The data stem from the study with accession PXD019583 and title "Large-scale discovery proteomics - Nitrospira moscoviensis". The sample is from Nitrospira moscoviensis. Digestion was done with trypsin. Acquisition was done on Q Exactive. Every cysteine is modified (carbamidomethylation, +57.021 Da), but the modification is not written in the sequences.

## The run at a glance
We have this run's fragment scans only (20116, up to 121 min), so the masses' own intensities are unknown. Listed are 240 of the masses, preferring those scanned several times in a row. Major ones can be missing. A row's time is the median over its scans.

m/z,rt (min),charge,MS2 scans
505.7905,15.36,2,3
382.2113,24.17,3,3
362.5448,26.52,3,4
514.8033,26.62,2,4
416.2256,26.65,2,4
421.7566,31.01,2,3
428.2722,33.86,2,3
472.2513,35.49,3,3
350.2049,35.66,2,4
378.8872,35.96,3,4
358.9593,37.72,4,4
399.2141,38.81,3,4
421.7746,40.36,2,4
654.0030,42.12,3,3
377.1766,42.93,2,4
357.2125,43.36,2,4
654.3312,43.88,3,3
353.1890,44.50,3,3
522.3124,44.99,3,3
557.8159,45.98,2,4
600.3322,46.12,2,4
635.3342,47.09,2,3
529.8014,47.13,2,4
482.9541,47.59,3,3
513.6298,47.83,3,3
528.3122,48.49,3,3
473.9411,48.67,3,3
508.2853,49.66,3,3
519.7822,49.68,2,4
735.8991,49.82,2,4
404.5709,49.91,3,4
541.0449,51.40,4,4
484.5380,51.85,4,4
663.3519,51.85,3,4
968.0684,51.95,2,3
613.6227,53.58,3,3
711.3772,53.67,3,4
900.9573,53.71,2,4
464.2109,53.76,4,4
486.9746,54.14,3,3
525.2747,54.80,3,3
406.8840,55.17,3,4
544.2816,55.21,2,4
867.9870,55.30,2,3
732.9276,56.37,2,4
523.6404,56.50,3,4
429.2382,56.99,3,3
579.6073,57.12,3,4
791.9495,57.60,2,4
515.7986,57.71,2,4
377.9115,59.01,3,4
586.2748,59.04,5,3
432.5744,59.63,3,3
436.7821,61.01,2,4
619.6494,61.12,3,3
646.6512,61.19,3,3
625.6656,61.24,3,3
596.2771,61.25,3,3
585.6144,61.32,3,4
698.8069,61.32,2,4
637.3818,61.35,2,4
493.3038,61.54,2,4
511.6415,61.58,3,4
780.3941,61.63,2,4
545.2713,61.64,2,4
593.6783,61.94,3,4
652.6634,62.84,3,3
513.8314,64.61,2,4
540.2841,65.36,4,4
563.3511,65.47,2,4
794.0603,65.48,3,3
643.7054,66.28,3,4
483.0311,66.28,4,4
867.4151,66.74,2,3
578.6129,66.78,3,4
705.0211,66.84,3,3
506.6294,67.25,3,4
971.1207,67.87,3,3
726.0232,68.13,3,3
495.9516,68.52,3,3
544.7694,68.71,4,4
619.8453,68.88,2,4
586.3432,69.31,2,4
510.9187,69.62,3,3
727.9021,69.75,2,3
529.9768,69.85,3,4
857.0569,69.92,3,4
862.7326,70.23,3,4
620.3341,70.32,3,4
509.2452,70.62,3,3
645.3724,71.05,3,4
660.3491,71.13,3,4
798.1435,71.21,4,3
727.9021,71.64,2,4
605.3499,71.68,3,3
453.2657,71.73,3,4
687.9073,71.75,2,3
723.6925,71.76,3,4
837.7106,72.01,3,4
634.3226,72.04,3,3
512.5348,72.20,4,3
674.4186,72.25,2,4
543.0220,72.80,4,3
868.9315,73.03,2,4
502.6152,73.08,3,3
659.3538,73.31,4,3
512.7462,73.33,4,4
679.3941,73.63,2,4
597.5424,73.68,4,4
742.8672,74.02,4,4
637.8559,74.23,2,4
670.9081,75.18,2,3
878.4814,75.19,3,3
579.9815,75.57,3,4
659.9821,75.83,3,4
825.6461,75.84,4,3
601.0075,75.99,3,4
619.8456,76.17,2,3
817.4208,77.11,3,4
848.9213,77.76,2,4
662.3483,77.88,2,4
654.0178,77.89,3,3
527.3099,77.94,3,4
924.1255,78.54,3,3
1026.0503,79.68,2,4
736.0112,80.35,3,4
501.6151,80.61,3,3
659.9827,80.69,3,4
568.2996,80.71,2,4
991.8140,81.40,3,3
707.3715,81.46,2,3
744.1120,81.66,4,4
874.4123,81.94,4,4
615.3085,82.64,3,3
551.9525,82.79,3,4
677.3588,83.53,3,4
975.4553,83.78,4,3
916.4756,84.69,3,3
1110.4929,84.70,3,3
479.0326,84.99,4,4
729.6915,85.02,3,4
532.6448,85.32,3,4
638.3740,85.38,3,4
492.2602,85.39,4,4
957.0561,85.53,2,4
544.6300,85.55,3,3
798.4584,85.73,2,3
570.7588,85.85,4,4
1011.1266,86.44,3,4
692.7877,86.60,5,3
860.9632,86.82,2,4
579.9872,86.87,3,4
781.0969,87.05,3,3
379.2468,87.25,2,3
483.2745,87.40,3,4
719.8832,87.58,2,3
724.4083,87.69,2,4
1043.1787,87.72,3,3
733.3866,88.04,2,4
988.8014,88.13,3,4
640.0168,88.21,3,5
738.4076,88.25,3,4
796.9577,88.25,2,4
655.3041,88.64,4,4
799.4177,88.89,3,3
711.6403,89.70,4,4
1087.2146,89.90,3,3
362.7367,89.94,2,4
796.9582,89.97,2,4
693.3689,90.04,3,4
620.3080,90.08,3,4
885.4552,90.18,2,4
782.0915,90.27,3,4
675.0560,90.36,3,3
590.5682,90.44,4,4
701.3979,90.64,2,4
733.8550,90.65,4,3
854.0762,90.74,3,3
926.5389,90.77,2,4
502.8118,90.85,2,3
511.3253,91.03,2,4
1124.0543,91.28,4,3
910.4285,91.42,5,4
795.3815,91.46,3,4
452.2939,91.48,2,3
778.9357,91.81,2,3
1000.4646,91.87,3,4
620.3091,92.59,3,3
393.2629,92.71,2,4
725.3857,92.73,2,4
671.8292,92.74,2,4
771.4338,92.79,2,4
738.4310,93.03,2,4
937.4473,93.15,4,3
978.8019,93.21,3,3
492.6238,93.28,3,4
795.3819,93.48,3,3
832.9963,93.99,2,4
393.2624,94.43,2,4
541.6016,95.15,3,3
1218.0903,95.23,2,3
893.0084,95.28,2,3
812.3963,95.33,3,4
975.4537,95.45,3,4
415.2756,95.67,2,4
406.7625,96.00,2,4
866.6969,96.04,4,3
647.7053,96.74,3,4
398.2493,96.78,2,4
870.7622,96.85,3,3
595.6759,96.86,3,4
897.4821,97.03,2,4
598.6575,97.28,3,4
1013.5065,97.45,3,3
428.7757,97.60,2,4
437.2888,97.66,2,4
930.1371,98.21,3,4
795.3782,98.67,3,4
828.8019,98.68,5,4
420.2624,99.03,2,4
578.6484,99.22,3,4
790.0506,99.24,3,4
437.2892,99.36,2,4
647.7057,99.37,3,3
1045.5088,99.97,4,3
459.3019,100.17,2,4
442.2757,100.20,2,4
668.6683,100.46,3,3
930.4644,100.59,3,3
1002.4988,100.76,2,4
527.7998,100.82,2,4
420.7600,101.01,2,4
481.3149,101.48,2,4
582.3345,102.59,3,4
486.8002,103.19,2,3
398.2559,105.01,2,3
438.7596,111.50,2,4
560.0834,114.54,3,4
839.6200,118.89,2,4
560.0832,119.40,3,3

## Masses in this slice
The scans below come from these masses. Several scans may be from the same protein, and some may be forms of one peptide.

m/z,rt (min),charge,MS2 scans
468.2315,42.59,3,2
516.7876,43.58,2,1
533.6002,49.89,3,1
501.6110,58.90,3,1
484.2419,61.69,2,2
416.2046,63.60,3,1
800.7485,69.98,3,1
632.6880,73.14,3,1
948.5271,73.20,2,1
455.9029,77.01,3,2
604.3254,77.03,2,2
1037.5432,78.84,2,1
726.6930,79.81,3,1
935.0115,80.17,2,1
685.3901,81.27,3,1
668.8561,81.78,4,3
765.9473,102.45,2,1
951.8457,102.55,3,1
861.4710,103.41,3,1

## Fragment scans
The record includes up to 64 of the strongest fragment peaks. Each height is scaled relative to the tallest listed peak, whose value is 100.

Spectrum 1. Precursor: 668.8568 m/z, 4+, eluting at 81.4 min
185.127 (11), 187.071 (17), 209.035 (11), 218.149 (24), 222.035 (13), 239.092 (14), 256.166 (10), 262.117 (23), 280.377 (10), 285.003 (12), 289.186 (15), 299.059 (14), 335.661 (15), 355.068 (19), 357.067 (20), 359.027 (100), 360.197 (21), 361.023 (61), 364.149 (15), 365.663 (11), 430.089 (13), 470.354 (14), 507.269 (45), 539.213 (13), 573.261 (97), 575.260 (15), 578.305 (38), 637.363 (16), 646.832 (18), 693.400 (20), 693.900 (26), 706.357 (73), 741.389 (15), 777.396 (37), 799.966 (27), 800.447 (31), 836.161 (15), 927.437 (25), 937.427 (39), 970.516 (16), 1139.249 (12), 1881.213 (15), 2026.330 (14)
Leading candidate: ARETDPVSAFGGVIAFNRPVDLAAAK
Reliability: highly likely
Source protein: Bifunctional purine biosynthesis protein PurH (purH, A0A0K2GBZ2)
Explained peaks:
218.149 → y(2)
256.166 → int. LAA
262.117 → int. FGG
289.186 → y(3)
335.661 → b(6)++
573.261 → b(5)
693.400 → y(13)++
693.900 → y(13)++ isotope
799.966 → y(16)++
927.437 → b(9)

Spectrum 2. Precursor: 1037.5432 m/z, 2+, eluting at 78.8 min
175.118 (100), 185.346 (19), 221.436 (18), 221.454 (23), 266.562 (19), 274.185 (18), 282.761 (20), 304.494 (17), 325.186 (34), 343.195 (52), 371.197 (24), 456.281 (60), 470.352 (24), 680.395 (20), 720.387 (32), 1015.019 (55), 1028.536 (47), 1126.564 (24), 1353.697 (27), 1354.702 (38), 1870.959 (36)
Leading candidate: unknown

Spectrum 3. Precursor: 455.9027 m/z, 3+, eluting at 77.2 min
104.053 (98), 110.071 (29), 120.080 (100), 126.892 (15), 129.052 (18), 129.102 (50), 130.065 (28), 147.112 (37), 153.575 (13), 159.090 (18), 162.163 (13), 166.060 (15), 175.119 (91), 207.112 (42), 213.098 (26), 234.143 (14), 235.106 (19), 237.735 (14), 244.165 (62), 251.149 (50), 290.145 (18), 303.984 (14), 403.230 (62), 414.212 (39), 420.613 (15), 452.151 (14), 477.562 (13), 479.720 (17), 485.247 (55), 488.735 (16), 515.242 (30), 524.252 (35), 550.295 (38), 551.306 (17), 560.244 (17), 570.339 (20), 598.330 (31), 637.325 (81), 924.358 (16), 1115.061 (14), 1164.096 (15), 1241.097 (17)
Leading candidate: LHYALMSFLDR
Reliability: almost certain
Source protein: Putative restriction endonuclease domain-containing protein (NITMOv2_3269, A0A0K2GFC9)
Explained peaks:
104.053 → imm M
110.071 → imm H
120.080 → imm F
175.119 → y(1)
207.112 → int. YA-CO
235.106 → int. YA
251.149 → b(2)
290.145 → y(2)
403.230 → y(3)
414.212 → b(3)
485.247 → b(4)
550.295 → y(4)
570.339 → a(5)
598.330 → b(5)
637.325 → y(5)

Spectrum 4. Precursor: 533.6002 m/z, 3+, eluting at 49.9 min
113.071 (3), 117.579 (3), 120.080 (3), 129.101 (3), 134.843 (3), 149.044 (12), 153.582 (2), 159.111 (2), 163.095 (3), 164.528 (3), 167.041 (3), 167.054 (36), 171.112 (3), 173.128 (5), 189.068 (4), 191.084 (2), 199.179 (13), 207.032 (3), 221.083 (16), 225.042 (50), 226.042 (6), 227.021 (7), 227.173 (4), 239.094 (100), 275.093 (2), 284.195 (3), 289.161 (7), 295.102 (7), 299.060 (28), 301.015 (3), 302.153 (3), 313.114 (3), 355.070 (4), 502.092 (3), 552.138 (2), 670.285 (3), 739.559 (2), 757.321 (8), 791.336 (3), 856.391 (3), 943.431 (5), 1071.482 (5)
Leading candidate: LLGMLGASVSHEDNR
Reliability: highly likely
Source protein: UDP-N-acetylglucosamine 1-carboxyvinyltransferase (murA, A0A0K2G8H1)
Explained peaks:
199.179 → a(2)
227.173 → b(2)
284.195 → b(3)
289.161 → y(2)
670.285 → y(5)
757.321 → y(6)
856.391 → y(7)
943.431 → y(8)
1071.482 → y(10)

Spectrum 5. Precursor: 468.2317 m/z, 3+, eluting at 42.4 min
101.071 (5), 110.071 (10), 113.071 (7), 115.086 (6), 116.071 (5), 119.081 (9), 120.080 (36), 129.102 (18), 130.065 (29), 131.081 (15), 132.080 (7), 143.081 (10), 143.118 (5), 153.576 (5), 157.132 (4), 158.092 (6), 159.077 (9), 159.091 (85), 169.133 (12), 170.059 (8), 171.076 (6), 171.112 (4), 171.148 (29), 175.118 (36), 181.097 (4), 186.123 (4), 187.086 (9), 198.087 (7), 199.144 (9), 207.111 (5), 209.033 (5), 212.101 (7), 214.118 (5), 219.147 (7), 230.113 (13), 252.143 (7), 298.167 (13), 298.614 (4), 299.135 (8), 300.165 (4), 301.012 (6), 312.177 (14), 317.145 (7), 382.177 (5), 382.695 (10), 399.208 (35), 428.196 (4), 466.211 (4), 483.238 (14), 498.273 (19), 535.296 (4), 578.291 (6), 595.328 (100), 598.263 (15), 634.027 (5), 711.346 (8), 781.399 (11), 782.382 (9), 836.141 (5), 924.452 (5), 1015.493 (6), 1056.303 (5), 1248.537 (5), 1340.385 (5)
Leading candidate: ASTQSFWPVSHR
Reliability: almost certain
Source protein: Uncharacterized protein (NITMOv2_4300, A0A0K2GJ63)
Explained peaks:
101.071 → imm Q
110.071 → imm H
120.080 → imm F
131.081 → a(2)
158.092 → y(1)-NH3
159.077 → b(2)
159.091 → imm W
175.118 → y(1)
212.101 → int. TQ-H2O
230.113 → int. TQ
298.167 → y(5)++
299.135 → int. STQ-H2O
312.177 → y(2)
317.145 → int. STQ
382.177 → y(3)-NH3
382.695 → y(6)-NH3++
399.208 → y(3)
498.273 → y(4)
578.291 → y(5)-NH3
595.328 → y(5)
781.399 → y(6)
1015.493 → y(8)

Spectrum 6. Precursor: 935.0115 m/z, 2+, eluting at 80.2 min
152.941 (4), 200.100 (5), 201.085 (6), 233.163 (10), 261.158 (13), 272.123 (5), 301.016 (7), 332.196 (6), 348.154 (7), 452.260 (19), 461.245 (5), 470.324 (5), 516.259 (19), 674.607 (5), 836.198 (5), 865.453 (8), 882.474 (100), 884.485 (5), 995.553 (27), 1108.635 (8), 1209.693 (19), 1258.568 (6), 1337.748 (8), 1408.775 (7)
Leading candidate: LFAEAQTLIPGGVNSPVR
Reliability: highly likely
Source protein: Glutamate-1-semialdehyde 2,1-aminomutase (hemL, A0A0K2GJ57)
Explained peaks:
200.100 → int. AQ
201.085 → int. AE
233.163 → a(2)
261.158 → b(2)
272.123 → int. AEA
332.196 → b(3)
348.154 → int. FAE
461.245 → b(4)
865.453 → y(9)-NH3
882.474 → y(9)
995.553 → y(10)
1108.635 → y(11)
1209.693 → y(12)
1337.748 → y(13)
1408.775 → y(14)

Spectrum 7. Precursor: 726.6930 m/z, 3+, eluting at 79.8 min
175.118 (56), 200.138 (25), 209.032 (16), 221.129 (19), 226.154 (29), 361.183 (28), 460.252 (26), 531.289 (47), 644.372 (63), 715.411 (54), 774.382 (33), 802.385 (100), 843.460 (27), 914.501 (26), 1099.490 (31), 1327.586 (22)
Leading candidate: RWETTQPMSFAQALAVGER
Reliability: almost certain
Source protein: Uncharacterized protein (NITMOv2_0585, A0A0K2G7S2)
Explained peaks:
175.118 → y(1)
361.183 → y(3)
460.252 → y(4)
531.289 → y(5)
644.372 → y(6)
715.411 → y(7)
802.385 → b(6)
843.460 → y(8)
914.501 → y(9)
1099.490 → b(9)-H2O

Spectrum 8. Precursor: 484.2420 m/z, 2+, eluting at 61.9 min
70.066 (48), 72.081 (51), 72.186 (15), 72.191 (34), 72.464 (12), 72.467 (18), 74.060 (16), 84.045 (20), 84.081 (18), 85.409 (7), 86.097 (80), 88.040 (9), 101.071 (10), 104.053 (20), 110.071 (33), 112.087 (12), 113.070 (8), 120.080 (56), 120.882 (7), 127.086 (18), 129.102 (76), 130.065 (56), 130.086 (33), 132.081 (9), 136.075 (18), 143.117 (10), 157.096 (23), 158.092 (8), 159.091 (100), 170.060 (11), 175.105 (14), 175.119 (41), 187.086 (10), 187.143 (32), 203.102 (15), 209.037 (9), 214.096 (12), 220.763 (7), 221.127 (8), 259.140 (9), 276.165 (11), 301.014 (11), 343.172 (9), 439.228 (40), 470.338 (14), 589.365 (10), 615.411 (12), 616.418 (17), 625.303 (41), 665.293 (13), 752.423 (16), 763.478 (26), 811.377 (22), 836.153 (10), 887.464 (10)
Leading candidate: GVWWYTR
Reliability: almost certain
Source protein: SnoaL-like domain-containing protein (NITMOv2_1450, A0A0K2GBB4)
Explained peaks:
72.081 → imm V
74.060 → imm T
112.087 → imm R-NH3
129.102 → a(2)
136.075 → imm Y
157.096 → b(2)
158.092 → y(1)-NH3
159.091 → imm W
175.119 → y(1)
259.140 → y(2)-NH3
276.165 → y(2)
343.172 → b(3)
439.228 → y(3)
625.303 → y(4)
811.377 → y(5)

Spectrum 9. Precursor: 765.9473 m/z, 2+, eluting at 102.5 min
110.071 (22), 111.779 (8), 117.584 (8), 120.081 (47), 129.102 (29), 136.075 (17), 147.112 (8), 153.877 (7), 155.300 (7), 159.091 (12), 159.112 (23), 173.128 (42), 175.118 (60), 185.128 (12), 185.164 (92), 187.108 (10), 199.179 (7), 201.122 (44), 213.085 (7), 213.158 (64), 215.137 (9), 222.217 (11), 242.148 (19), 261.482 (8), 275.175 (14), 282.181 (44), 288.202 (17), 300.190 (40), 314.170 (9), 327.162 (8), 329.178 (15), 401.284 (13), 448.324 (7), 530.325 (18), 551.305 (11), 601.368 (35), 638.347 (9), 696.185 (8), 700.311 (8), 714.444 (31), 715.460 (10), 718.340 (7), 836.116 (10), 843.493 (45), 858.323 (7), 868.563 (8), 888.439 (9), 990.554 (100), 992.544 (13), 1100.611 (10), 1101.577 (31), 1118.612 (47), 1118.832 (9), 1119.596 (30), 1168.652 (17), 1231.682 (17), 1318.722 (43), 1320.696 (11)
Leading candidate: VLSLQFELAEILR
Reliability: almost certain
Source protein: Bifunctional purine biosynthesis protein PurH (purH, A0A0K2GBZ2)
Explained peaks:
120.081 → imm F
173.128 → int. LS-CO
175.118 → y(1)
185.128 → int. LA
185.164 → a(2)
201.122 → int. LS
213.158 → b(2)
242.148 → int. LQ
282.181 → b(3)-H2O
288.202 → y(2)
300.190 → b(3)
314.170 → int. ELA
329.178 → int. SLQ
401.284 → y(3)
530.325 → y(4)
551.305 → y(9)-NH3++
601.368 → y(5)
714.444 → y(6)
843.493 → y(7)
990.554 → y(8)
1100.611 → y(9)-H2O
1101.577 → y(9)-NH3
1118.612 → y(9)
1231.682 → y(10)
1318.722 → y(11)

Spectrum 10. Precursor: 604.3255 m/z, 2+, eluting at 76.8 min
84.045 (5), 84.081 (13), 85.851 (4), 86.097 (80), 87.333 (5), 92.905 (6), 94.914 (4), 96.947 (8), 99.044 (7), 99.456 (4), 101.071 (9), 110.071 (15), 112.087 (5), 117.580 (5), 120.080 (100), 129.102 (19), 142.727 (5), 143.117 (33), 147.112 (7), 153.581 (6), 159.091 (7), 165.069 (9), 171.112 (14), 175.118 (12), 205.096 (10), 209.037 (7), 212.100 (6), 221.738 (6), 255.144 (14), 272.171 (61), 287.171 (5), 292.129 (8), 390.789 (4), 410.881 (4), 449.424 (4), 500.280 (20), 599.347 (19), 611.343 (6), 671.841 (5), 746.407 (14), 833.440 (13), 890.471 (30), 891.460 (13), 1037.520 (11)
Leading candidate: no peptide assigned

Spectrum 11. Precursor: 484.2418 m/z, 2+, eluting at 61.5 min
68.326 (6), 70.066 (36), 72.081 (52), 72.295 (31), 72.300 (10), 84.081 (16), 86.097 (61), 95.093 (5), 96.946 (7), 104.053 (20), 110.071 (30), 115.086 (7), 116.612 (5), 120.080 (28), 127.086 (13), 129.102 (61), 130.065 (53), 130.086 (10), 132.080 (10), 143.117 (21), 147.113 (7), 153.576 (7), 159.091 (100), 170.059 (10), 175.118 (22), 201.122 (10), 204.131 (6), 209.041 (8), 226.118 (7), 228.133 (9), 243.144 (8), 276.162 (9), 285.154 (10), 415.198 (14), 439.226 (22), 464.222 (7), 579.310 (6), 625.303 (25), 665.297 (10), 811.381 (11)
Same precursor as scan 8 and at about the same time. Recurring here: that scan's y(1), y(2), y(3), y(4) and y(5).
Leading candidate: GVWWYTR
Reliability: almost certain
Source protein: SnoaL-like domain-containing protein (NITMOv2_1450, A0A0K2GBB4)
Explained peaks:
72.081 → imm V
129.102 → a(2)
159.091 → imm W
175.118 → y(1)
276.162 → y(2)
439.226 → y(3)
625.303 → y(4)
811.381 → y(5)

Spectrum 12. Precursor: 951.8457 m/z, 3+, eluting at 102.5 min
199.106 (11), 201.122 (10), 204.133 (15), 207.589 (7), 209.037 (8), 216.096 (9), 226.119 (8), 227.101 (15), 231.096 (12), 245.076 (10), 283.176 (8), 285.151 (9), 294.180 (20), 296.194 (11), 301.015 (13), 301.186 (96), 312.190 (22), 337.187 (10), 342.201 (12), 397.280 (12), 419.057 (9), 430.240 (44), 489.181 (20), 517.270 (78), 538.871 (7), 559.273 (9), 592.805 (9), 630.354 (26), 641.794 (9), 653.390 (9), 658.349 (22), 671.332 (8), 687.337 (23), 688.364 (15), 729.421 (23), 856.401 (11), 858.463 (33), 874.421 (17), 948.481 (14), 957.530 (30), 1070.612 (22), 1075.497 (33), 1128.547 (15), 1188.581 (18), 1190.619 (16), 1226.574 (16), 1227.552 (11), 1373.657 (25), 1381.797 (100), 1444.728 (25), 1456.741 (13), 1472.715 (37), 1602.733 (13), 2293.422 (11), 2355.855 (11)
Leading candidate: DRSSIVTDSNIQGVPTLLVEVLSPGTR
Reliability: almost certain
Source protein: Putative restriction endonuclease domain-containing protein (NITMOv2_3269, A0A0K2GFC9)
Explained peaks:
199.106 → int. PT
201.122 → int. SI
294.180 → int. PTL-H2O
312.190 → int. PTL
342.201 → int. LVE
430.240 → y(4)
517.270 → y(5)
630.354 → y(6)
658.349 → b(6)
687.337 → b(13)++
729.421 → y(7)
858.463 → y(8)
874.421 → b(8)
957.530 → y(9)
1070.612 → y(10)
1075.497 → b(10)
1188.581 → b(11)
1373.657 → b(13)
1381.797 → y(13)
1444.728 → a(14)
1472.715 → b(14)

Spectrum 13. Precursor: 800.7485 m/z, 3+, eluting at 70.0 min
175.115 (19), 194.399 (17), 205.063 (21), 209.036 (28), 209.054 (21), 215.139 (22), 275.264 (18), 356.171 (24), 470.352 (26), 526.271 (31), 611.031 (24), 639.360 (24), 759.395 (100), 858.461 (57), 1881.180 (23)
Leading candidate: [Acetyl]-TPTETIWIAIGFFGQGLFFGR
Reliability: about even
Could also be: AFHAVIVTNEVGM[Oxidation]GVVPETSLGR at M+1 (less likely)
More than one sequence is compatible with the scan.
Source protein: Lipid A biosynthesis N-terminal domain-containing protein (NITMOv2_4435, A0A0K2GIW4), if the peptide is right
Explained peaks under the best match:
526.271 → y(4)
639.360 → y(5)
858.461 → y(15)++

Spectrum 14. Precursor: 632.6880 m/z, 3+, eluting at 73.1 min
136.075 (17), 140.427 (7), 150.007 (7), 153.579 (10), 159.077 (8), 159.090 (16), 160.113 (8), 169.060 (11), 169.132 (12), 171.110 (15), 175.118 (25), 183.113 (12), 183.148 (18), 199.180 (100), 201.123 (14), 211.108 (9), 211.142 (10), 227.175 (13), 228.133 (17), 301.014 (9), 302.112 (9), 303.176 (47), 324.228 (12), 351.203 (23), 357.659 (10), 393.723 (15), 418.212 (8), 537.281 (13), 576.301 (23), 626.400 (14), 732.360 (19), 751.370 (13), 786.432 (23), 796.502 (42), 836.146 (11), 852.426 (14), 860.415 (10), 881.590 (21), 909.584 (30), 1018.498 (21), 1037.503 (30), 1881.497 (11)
Leading candidate: VQTPILILSAQSQVDQR
Reliability: highly likely
Source protein: DNA-binding response regulator in two-component regulatory system with CusS (cusR, A0A0K2G6T7)
Explained peaks:
175.118 → y(1)
211.108 → b(2)-NH3
228.133 → b(2)
303.176 → y(2)
324.228 → int. PIL
732.360 → y(6)
860.415 → y(7)
Another precursor seems to contribute: LIGQTVDWFGK [z=2] - b(2) 227.175, y(3) 351.203, y(4) 537.281, y(6) 751.370, y(7) 852.426, y(9) 1037.503

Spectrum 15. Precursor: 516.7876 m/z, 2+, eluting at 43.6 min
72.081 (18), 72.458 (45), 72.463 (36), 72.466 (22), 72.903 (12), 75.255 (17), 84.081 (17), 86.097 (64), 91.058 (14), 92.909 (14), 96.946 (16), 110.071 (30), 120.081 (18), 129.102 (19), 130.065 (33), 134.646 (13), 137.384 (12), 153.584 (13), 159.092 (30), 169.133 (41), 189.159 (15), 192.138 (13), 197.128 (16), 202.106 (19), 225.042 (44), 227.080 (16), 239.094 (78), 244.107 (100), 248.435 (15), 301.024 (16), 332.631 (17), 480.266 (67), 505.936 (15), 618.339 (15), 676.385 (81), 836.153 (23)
Leading candidate: WGLPVPAHR
Reliability: highly likely
Source protein: DNA ligase (ligA, A0A0K2GCN1)
Explained peaks:
72.081 → imm V
86.097 → imm L/I
110.071 → imm H
159.092 → imm W
244.107 → b(2)
480.266 → y(4)
676.385 → y(6)

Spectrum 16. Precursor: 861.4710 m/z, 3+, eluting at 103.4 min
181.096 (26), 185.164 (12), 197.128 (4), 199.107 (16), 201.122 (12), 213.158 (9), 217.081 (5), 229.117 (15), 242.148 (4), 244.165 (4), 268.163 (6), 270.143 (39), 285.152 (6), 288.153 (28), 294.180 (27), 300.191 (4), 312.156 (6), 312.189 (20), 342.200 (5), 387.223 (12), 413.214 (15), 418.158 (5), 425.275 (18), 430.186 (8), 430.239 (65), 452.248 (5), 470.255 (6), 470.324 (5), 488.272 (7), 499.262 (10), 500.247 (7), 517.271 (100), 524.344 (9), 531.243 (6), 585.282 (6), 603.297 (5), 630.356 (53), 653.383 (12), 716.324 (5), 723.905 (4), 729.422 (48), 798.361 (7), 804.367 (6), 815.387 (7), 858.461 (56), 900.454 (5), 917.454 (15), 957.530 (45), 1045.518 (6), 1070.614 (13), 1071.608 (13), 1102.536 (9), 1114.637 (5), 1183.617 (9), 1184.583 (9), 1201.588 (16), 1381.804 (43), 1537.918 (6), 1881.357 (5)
Against scan 12, the neutral mass is about 271.12 Da lighter. Recurring here: scan 12's y(4), y(5), y(6), y(7), y(8), y(9), y(10) and y(13). Moved by the same mass: scan 12's b(6) to 387.223 (b(4) here), b(8) to 603.297 (b(6) here), b(10) to 804.367 (b(8) here), b(11) to 917.454 (b(9) here), b(13) to 1102.536 (b(11) here).
Leading candidate: SSIVTDSNIQGVPTLLVEVLSPGTR
Reliability: almost certain
Source protein: Putative restriction endonuclease domain-containing protein (NITMOv2_3269, A0A0K2GFC9)
Explained peaks:
181.096 → int. PT-H2O
185.164 → int. IV-CO
197.128 → int. VP
199.107 → int. PT
201.122 → int. SI
213.158 → int. IV
217.081 → int. TD
229.117 → int. VE
242.148 → int. IQ
270.143 → b(3)-H2O
285.152 → int. QGV
288.153 → b(3)
294.180 → int. PTL-H2O
300.191 → int. SIV
312.189 → int. PTL
342.200 → int. LVE
387.223 → b(4)
413.214 → y(4)-NH3
418.158 → int. TDSN
425.275 → int. PTLL
430.239 → y(4)
470.255 → b(5)-H2O
488.272 → b(5)
499.262 → y(5)-H2O
500.247 → y(5)-NH3
517.271 → y(5)
524.344 → int. PTLLV
585.282 → b(6)-H2O
603.297 → b(6)
630.356 → y(6)
653.383 → int. PTLLVE
729.422 → y(7)
804.367 → b(8)
858.461 → y(8)
917.454 → b(9)
957.530 → y(9)
1045.518 → b(10)
1070.614 → y(10)
1071.608 → y(10) isotope
1102.536 → b(11)
1184.583 → b(12)-NH3
1201.588 → b(12)
1381.804 → y(13)

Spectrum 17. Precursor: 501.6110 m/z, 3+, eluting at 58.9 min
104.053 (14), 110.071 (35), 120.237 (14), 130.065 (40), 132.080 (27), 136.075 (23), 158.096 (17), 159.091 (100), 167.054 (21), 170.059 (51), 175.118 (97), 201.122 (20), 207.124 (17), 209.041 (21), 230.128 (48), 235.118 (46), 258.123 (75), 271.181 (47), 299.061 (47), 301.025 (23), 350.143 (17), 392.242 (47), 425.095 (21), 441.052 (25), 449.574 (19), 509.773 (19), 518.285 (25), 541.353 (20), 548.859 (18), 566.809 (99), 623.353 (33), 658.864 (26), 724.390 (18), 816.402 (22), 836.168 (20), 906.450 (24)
Leading candidate: WALPHDLEPLRR
Reliability: almost certain
Source protein: Putative Uroporphyrinogen III synthase HemD (NITMOv2_4528, A0A0K2GJX4)
Explained peaks:
110.071 → imm H
159.091 → imm W
175.118 → y(1)
207.124 → int. PH-CO
230.128 → a(2)
235.118 → int. PH
258.123 → b(2)
271.181 → y(4)++
350.143 → int. PHD
392.242 → y(6)++
509.773 → y(8)-NH3++
518.285 → y(8)++
541.353 → y(4)
566.809 → y(9)++
623.353 → y(10)++
658.864 → y(11)++

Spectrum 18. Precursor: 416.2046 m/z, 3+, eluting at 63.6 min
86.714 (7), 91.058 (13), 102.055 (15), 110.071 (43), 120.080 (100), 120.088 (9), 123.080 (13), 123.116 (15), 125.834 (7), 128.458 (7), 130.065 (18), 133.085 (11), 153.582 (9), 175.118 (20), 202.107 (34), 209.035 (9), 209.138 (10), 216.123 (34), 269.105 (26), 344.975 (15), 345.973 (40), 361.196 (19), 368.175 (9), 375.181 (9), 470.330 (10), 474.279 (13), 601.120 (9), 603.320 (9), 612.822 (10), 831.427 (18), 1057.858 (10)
Leading candidate: FMHVEELWR
Reliability: almost certain
Source protein: UDP-N-acetylglucosamine 1-carboxyvinyltransferase (murA, A0A0K2G8H1)
Explained peaks:
102.055 → imm E
110.071 → imm H
120.080 → imm F
175.118 → y(1)
361.196 → y(2)
368.175 → int. MHV
474.279 → y(3)
603.320 → y(4)
831.427 → y(6)

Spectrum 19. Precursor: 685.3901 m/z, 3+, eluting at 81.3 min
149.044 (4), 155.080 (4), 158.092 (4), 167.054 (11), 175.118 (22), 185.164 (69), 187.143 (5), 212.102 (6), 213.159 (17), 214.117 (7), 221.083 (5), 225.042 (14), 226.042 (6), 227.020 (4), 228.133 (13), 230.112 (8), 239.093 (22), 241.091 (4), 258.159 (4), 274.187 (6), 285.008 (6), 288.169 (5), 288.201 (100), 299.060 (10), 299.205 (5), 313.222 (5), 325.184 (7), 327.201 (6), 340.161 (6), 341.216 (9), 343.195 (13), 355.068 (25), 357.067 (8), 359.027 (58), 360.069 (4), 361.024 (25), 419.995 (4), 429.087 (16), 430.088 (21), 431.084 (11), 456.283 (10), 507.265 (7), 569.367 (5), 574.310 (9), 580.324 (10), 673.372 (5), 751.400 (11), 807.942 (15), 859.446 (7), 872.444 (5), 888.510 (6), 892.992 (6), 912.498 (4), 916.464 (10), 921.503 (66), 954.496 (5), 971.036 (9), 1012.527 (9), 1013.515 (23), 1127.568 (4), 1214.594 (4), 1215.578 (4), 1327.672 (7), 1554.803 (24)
Leading candidate: LVGGLIVQDRDLGTLTDLR
Reliability: almost certain
Source protein: Bifunctional purine biosynthesis protein PurH (purH, A0A0K2GBZ2)
Explained peaks:
158.092 → y(1)-NH3
175.118 → y(1)
185.164 → a(2)
213.159 → b(2)
214.117 → int. VGG
228.133 → int. VQ
288.201 → y(2)
299.205 → a(4)
327.201 → b(4)
341.216 → int. IVQ
580.324 → y(10)++
751.400 → y(13)++
807.942 → y(14)++
888.510 → y(8)
892.992 → y(16)++
912.498 → y(17)-H2O++
921.503 → y(17)++
971.036 → y(18)++

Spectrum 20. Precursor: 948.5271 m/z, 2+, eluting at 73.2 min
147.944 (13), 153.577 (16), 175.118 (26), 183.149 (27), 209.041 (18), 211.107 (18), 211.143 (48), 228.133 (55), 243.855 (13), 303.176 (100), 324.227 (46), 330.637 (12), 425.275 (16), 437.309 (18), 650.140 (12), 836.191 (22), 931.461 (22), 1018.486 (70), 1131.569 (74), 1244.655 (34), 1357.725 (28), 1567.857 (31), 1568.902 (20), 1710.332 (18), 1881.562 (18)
The same neutral mass as scan 14, at another charge and at about the same time. Recurring here: that scan's b(2), y(1) and y(2).
Leading candidate: VQTPILILSAQSQVDQR
Reliability: almost certain
Source protein: DNA-binding response regulator in two-component regulatory system with CusS (cusR, A0A0K2G6T7)
Explained peaks:
175.118 → y(1)
183.149 → int. PI-CO
211.107 → b(2)-NH3
211.143 → int. PI
228.133 → b(2)
303.176 → y(2)
324.227 → int. PIL
425.275 → int. TPIL
437.309 → int. PILI
931.461 → y(8)
1018.486 → y(9)
1131.569 → y(10)
1244.655 → y(11)
1357.725 → y(12)

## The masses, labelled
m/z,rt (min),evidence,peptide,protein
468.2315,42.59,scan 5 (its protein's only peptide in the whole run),ASTQSFWPVSHR,Uncharacterized protein (A0A0K2GJ63) (rests on one peptide)
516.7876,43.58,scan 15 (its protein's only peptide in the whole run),WGLPVPAHR,ligA (rests on one peptide)
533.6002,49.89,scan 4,LLGMLGASVSHEDNR,murA
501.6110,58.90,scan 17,WALPHDLEPLRR,Putative Uroporphyrinogen III synthase HemD (A0A0K2GJX4)
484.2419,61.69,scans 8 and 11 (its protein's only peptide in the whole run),GVWWYTR,SnoaL-like domain-containing protein (A0A0K2GBB4) (rests on one peptide)
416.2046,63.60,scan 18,FMHVEELWR,murA
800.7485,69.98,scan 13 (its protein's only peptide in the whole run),[Acetyl]-TPTETIWIAIGFFGQGLFFGR (uncertain),"Lipid A biosynthesis N-terminal domain-containing protein (A0A0K2GIW4), if the peptide is right (rests on one peptide)"
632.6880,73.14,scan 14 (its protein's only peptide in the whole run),VQTPILILSAQSQVDQR,cusR (rests on one peptide)
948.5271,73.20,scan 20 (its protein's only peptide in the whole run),VQTPILILSAQSQVDQR,cusR (rests on one peptide)
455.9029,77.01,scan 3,LHYALMSFLDR,Putative restriction endonuclease domain-containing protein (A0A0K2GFC9)
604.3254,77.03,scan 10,not assigned,-
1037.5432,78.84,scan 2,not assigned,-
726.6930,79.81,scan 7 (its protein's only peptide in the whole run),RWETTQPMSFAQALAVGER,Uncharacterized protein (A0A0K2G7S2) (rests on one peptide)
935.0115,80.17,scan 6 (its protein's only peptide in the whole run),LFAEAQTLIPGGVNSPVR,hemL (rests on one peptide)
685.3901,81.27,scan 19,LVGGLIVQDRDLGTLTDLR,purH
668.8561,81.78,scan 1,ARETDPVSAFGGVIAFNRPVDLAAAK,purH
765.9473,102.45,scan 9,VLSLQFELAEILR,purH
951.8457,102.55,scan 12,DRSSIVTDSNIQGVPTLLVEVLSPGTR,Putative restriction endonuclease domain-containing protein (A0A0K2GFC9)
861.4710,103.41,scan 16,SSIVTDSNIQGVPTLLVEVLSPGTR,Putative restriction endonuclease domain-containing protein (A0A0K2GFC9)

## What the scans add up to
- Scans 1, 9 and 19: 3 peptides of Bifunctional purine biosynthesis protein PurH (purH, A0A0K2GBZ2). These scans cover residues 205-217, 297-322 and 372-390 of its 517 residues.
- Scans 3, 12 and 16: 3 peptides of Putative restriction endonuclease domain-containing protein (NITMOv2_3269, A0A0K2GFC9). These scans cover residues 47-57 and 88-114 of its 184 residues.
- Scans 4 and 18: 2 peptides of UDP-N-acetylglucosamine 1-carboxyvinyltransferase (murA, A0A0K2G8H1). These scans cover residues 56-70 and 331-339 of its 427 residues.